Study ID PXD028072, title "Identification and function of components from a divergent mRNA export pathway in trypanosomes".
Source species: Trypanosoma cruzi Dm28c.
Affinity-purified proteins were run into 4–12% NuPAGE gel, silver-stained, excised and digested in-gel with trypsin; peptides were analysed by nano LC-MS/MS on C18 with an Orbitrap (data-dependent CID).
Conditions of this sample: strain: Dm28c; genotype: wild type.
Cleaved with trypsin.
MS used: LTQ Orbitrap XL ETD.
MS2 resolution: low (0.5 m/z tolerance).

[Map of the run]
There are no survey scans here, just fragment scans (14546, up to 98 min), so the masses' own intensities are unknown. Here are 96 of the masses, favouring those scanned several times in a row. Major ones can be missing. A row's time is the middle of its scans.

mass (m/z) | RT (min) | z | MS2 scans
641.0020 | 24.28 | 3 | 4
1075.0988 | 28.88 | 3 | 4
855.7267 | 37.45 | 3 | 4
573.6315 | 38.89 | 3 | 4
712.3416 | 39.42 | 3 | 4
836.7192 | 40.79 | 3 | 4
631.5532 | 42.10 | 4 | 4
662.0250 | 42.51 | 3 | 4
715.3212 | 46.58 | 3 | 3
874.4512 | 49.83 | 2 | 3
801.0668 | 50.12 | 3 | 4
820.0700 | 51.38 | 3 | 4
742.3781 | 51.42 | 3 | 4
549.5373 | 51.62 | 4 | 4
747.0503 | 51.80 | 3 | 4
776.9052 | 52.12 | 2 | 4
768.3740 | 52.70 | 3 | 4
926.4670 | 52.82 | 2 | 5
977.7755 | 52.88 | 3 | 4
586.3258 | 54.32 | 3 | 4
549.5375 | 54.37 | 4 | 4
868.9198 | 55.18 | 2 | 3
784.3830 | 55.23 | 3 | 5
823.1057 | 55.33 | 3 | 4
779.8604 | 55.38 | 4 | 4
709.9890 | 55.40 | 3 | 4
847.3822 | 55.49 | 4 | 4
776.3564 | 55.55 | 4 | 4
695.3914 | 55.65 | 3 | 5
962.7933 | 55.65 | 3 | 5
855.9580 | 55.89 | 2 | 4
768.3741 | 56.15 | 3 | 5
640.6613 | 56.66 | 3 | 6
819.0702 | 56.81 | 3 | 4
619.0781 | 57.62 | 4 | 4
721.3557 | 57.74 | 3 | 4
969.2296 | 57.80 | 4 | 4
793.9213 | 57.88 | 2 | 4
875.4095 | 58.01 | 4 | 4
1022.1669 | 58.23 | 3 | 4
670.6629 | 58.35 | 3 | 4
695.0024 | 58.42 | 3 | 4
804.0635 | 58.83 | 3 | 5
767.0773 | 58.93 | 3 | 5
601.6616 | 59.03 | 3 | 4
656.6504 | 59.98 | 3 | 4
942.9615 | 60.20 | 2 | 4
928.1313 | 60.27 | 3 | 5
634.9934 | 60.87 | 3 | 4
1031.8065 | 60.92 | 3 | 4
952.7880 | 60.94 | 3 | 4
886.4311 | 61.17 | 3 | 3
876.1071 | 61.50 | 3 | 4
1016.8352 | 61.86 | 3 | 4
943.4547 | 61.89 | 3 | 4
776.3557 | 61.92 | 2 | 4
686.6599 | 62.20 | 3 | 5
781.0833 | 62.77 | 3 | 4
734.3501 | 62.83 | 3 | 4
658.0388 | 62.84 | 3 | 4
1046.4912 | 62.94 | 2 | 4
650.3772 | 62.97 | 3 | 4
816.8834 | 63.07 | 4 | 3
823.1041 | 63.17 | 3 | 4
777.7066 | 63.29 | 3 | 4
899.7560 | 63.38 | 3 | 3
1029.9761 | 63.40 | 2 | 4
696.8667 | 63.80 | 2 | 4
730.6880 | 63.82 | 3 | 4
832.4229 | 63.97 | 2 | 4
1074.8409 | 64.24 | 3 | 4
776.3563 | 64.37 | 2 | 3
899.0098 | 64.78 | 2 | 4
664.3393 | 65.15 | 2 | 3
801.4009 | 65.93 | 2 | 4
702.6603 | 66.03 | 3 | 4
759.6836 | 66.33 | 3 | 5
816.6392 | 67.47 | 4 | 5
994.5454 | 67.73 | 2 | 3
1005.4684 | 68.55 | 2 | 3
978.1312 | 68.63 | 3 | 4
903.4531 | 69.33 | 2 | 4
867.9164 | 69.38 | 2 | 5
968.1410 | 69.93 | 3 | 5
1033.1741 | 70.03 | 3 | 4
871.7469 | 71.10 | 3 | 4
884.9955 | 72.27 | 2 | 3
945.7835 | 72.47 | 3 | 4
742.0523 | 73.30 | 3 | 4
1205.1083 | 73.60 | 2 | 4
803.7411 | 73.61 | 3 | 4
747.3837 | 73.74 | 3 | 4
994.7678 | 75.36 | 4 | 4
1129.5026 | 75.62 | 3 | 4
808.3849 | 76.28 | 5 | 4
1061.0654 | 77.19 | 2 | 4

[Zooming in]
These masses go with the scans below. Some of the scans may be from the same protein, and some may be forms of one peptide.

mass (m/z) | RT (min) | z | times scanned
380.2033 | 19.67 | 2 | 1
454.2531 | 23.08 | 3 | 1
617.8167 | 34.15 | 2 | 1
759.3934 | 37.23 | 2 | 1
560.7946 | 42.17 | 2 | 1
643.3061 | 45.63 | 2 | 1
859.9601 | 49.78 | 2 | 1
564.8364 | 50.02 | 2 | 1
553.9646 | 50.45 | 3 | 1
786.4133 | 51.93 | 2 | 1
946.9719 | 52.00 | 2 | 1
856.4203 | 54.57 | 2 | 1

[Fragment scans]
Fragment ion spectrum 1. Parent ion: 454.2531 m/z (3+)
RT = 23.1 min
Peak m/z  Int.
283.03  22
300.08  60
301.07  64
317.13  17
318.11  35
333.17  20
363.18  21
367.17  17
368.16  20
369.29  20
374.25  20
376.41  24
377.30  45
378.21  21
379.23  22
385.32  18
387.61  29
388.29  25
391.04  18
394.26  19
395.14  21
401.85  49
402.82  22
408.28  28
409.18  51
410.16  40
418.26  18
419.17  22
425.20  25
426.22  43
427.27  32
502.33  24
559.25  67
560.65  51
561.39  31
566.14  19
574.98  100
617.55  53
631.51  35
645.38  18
Top candidate: VLGHQPGIGQQAR [secure, 98%]
Labelled peaks: 374.25 is y3; 401.85 is b8^2; 502.33 is y4; 559.25 is y5; 574.98 is y11^2; 631.51 is y12^2

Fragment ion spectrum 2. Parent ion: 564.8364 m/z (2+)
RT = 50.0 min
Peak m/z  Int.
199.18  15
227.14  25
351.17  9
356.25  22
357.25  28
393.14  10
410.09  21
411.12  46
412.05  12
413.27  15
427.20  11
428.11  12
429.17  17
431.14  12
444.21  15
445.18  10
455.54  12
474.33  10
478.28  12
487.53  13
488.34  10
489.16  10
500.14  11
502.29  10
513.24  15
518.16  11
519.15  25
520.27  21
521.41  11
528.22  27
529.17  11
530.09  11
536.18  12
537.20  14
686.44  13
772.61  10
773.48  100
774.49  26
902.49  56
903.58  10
Top candidate: LLEPYGVLPK [probable, 90%]
Labelled peaks: 199.18 is a2; 227.14 is b2; 356.25 is b3; 357.25 is y3; 513.24 is y5; 773.48 is y7; 774.49 is y7 isotope; 902.49 is y8; 903.58 is y8 isotope

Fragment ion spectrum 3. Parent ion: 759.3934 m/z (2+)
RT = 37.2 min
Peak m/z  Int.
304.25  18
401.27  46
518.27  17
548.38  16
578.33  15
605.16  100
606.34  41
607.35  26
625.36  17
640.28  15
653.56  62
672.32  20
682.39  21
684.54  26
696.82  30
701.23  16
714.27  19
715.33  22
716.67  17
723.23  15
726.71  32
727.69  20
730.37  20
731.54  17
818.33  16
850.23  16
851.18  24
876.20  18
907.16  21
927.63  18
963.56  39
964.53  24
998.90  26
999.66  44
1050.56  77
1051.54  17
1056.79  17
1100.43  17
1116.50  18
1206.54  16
Top candidate: VLVGVSSQTEVDER [secure, 99%]
Labelled peaks: 304.25 is y2; 401.27 is y3-18; 518.27 is y4; 653.56 is y12^2; 730.37 is y6-18; 963.56 is y8; 964.53 is y8 isotope; 1050.56 is y9; 1051.54 is y9 isotope; 1206.54 is y11

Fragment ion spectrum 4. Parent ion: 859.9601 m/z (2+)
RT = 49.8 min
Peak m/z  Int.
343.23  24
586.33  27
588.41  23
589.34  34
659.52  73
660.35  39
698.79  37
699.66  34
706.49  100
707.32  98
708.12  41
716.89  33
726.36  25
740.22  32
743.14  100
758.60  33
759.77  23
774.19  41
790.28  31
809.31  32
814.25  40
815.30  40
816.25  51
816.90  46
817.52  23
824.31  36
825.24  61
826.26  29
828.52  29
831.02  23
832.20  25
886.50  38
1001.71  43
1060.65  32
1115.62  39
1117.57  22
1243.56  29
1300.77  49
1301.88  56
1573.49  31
Top candidate: AYAIGQNDQVAQSLLK [secure, 99%]
Labelled peaks: 586.33 is b6-18; 588.41 is y5; 659.52 is y6; 660.35 is y6 isotope; 743.14 is y14^2; 758.60 is y7; 886.50 is y8; 1001.71 is y9; 1060.65 is b10; 1115.62 is y10; 1243.56 is y11; 1300.77 is y12

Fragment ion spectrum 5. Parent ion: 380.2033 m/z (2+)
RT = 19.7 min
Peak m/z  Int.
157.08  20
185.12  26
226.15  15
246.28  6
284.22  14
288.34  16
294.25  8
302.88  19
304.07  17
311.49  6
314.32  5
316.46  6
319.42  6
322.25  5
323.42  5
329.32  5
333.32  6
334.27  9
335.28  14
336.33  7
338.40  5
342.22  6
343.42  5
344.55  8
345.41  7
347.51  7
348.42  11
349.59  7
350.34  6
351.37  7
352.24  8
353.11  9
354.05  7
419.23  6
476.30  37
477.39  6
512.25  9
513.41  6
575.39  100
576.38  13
Top candidate: AIVGDER [secure, 98%]
Labelled peaks: 157.08 is a2 or y1-18; 185.12 is b2; 284.22 is b3; 288.34 is y5^2; 419.23 is y3; 476.30 is y4; 477.39 is y4 isotope; 575.39 is y5; 576.38 is y5 isotope

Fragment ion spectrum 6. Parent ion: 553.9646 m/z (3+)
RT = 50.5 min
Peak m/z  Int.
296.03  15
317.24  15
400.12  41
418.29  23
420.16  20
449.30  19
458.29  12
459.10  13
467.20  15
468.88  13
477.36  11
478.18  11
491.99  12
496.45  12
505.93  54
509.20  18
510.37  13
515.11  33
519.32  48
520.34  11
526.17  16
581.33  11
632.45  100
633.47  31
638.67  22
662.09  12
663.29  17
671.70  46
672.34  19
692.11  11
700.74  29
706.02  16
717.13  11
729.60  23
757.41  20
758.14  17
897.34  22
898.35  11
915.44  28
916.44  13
Top candidate: LADQAAEDTILTTGIK [probable, 90%]
Labelled peaks: 317.24 is y3; 418.29 is y4; 449.30 is b9-18^2; 458.29 is b9^2; 505.93 is b10-18^2; 515.11 is b10^2; 519.32 is y5; 520.34 is y5 isotope; 581.33 is y11^2; 632.45 is y6; 633.47 is y6 isotope; 692.11 is b14-18^2; 757.41 is b15^2; 915.44 is b9; 916.44 is b9 isotope

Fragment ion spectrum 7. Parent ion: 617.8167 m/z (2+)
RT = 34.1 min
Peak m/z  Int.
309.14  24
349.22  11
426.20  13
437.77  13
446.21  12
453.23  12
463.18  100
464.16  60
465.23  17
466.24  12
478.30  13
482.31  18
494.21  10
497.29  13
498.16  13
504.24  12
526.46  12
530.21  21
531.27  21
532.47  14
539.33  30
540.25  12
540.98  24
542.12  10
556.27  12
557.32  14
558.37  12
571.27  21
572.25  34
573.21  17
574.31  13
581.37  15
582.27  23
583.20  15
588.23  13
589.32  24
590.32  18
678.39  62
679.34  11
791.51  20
Top candidate: AALSTIAEESSR [probable, 90%]
Labelled peaks: 349.22 is y3; 426.20 is b5-18; 478.30 is y4; 539.33 is b6-18; 540.25 is b6-18 isotope; 557.32 is b6; 589.32 is y5-18; 678.39 is y6; 679.34 is y6 isotope; 791.51 is y7

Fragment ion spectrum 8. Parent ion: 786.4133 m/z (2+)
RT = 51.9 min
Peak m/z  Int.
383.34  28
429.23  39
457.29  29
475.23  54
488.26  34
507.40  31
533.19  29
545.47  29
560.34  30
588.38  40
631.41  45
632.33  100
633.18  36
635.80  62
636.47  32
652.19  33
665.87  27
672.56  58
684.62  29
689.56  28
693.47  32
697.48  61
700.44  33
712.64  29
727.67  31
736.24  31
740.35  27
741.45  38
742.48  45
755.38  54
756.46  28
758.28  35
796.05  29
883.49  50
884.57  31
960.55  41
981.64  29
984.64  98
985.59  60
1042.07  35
Top candidate: [Gln->pyro-Glu]-QVTYITSVNSIAHR [probable, 90%]
Labelled peaks: 383.34 is y3; 457.29 is b4-18; 475.23 is b4; 560.34 is a5; 588.38 is b5; 689.56 is b6; 697.48 is y6; 883.49 is y8; 884.57 is y8 isotope; 984.64 is y9; 985.59 is y9 isotope

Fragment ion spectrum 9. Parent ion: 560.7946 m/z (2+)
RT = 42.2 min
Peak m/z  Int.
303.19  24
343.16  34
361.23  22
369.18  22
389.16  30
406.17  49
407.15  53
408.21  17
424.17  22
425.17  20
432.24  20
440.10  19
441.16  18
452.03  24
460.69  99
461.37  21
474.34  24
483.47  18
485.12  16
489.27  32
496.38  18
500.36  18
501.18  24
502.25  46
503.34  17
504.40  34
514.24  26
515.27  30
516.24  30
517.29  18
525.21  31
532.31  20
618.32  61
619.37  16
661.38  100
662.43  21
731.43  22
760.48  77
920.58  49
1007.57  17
Top candidate: LSC[Carbamidomethyl]VTAWGVK [secure, 99%]
Labelled peaks: 303.19 is y3; 343.16 is b3-18; 361.23 is b3; 432.24 is a4; 460.69 is y8^2; 489.27 is y4; 504.40 is y9^2; 661.38 is y6; 662.43 is y6 isotope; 760.48 is y7; 920.58 is y8; 1007.57 is y9

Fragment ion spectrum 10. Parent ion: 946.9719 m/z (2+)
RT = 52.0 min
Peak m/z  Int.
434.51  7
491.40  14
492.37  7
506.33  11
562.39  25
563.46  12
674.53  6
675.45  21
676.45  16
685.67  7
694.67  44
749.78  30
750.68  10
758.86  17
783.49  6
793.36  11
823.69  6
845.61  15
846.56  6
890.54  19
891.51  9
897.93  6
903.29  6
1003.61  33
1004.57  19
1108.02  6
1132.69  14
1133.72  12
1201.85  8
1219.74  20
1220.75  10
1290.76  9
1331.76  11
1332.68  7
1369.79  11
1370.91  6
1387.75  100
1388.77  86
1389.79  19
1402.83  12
Top candidate: unidentified

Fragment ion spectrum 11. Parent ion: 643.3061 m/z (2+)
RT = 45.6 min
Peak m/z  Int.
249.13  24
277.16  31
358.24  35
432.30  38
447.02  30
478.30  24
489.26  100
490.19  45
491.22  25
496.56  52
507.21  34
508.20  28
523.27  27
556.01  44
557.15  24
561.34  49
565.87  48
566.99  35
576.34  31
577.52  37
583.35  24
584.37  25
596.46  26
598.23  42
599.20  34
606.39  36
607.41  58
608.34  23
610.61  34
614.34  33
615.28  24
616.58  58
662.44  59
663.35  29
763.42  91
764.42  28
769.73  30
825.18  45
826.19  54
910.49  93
Top candidate: EFVFTTEDAAR [secure, 99%]
Labelled peaks: 249.13 is a2; 277.16 is b2; 358.24 is b3-18; 432.30 is y4; 523.27 is b4; 561.34 is y5; 606.39 is b5-18; 662.44 is y6; 663.35 is y6 isotope; 763.42 is y7; 764.42 is y7 isotope; 910.49 is y8

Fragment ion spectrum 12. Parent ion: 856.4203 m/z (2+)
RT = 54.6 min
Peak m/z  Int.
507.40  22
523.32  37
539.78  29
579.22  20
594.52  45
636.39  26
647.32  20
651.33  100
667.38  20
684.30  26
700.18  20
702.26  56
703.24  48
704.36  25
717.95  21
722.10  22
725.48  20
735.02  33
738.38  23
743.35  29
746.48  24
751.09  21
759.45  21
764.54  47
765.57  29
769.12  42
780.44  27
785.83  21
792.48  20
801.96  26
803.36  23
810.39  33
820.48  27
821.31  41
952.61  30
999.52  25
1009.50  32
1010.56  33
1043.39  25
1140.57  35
Top candidate: LTDLEMGSTLGAGSFGR [probable, 90%]
Labelled peaks: 523.32 is y5; 594.52 is y6; 651.33 is y7; 746.48 is y8-18; 764.54 is y8; 765.57 is y8 isotope; 952.61 is y10; 1009.50 is y11; 1140.57 is y12

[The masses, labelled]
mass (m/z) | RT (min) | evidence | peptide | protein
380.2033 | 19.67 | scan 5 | AIVGDER | Flagellar attachment zone protein 1 conserved domain-containing protein (V5AZQ0)
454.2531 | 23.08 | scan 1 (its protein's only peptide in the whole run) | VLGHQPGIGQQAR | EF-hand domain-containing protein (V5B0S4) (rests on one peptide)
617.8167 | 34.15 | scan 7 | AALSTIAEESSR | Flagellar attachment zone protein 1 conserved domain-containing protein (V5AZQ0)
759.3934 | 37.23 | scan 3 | VLVGVSSQTEVDER | Flagellar attachment zone protein 1 conserved domain-containing protein (V5AZQ0)
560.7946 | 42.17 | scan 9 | LSC[Carbamidomethyl]VTAWGVK | Putative amastin (A0A2V2V815)
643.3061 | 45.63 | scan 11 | EFVFTTEDAAR | Flagellar attachment zone protein 1 conserved domain-containing protein (V5AZQ0)
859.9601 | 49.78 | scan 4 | AYAIGQNDQVAQSLLK | Proteasome alpha 3 subunit (V5AXS1)
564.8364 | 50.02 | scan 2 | LLEPYGVLPK | Proteasome alpha 3 subunit (V5AXS1)
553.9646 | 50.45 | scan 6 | LADQAAEDTILTTGIK | ATP synthase subunit beta (V5B8F9)
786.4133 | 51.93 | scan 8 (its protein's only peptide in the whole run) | [Gln->pyro-Glu]-QVTYITSVNSIAHR | Uncharacterized protein (V5DTF6) (rests on one peptide)
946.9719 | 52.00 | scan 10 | unknown | -
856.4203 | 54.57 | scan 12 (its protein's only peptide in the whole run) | LTDLEMGSTLGAGSFGR | cAMP-dependent protein kinase catalytic subunit 2 (A0A7J6YFK8) (rests on one peptide)

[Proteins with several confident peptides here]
- Scans 2 and 4: 2 peptides of Proteasome alpha 3 subunit (TCDM_05919, V5AXS1). These scans cover residues 107-122 and 172-181 of its 226 residues.
- Scans 3, 5, 7 and 11: 4 peptides of Flagellar attachment zone protein 1 conserved domain-containing protein (TCDM_05004, V5AZQ0). These scans cover residues 519-530, 980-993, 1028-1034 and 1102-1112 of its 1371 residues.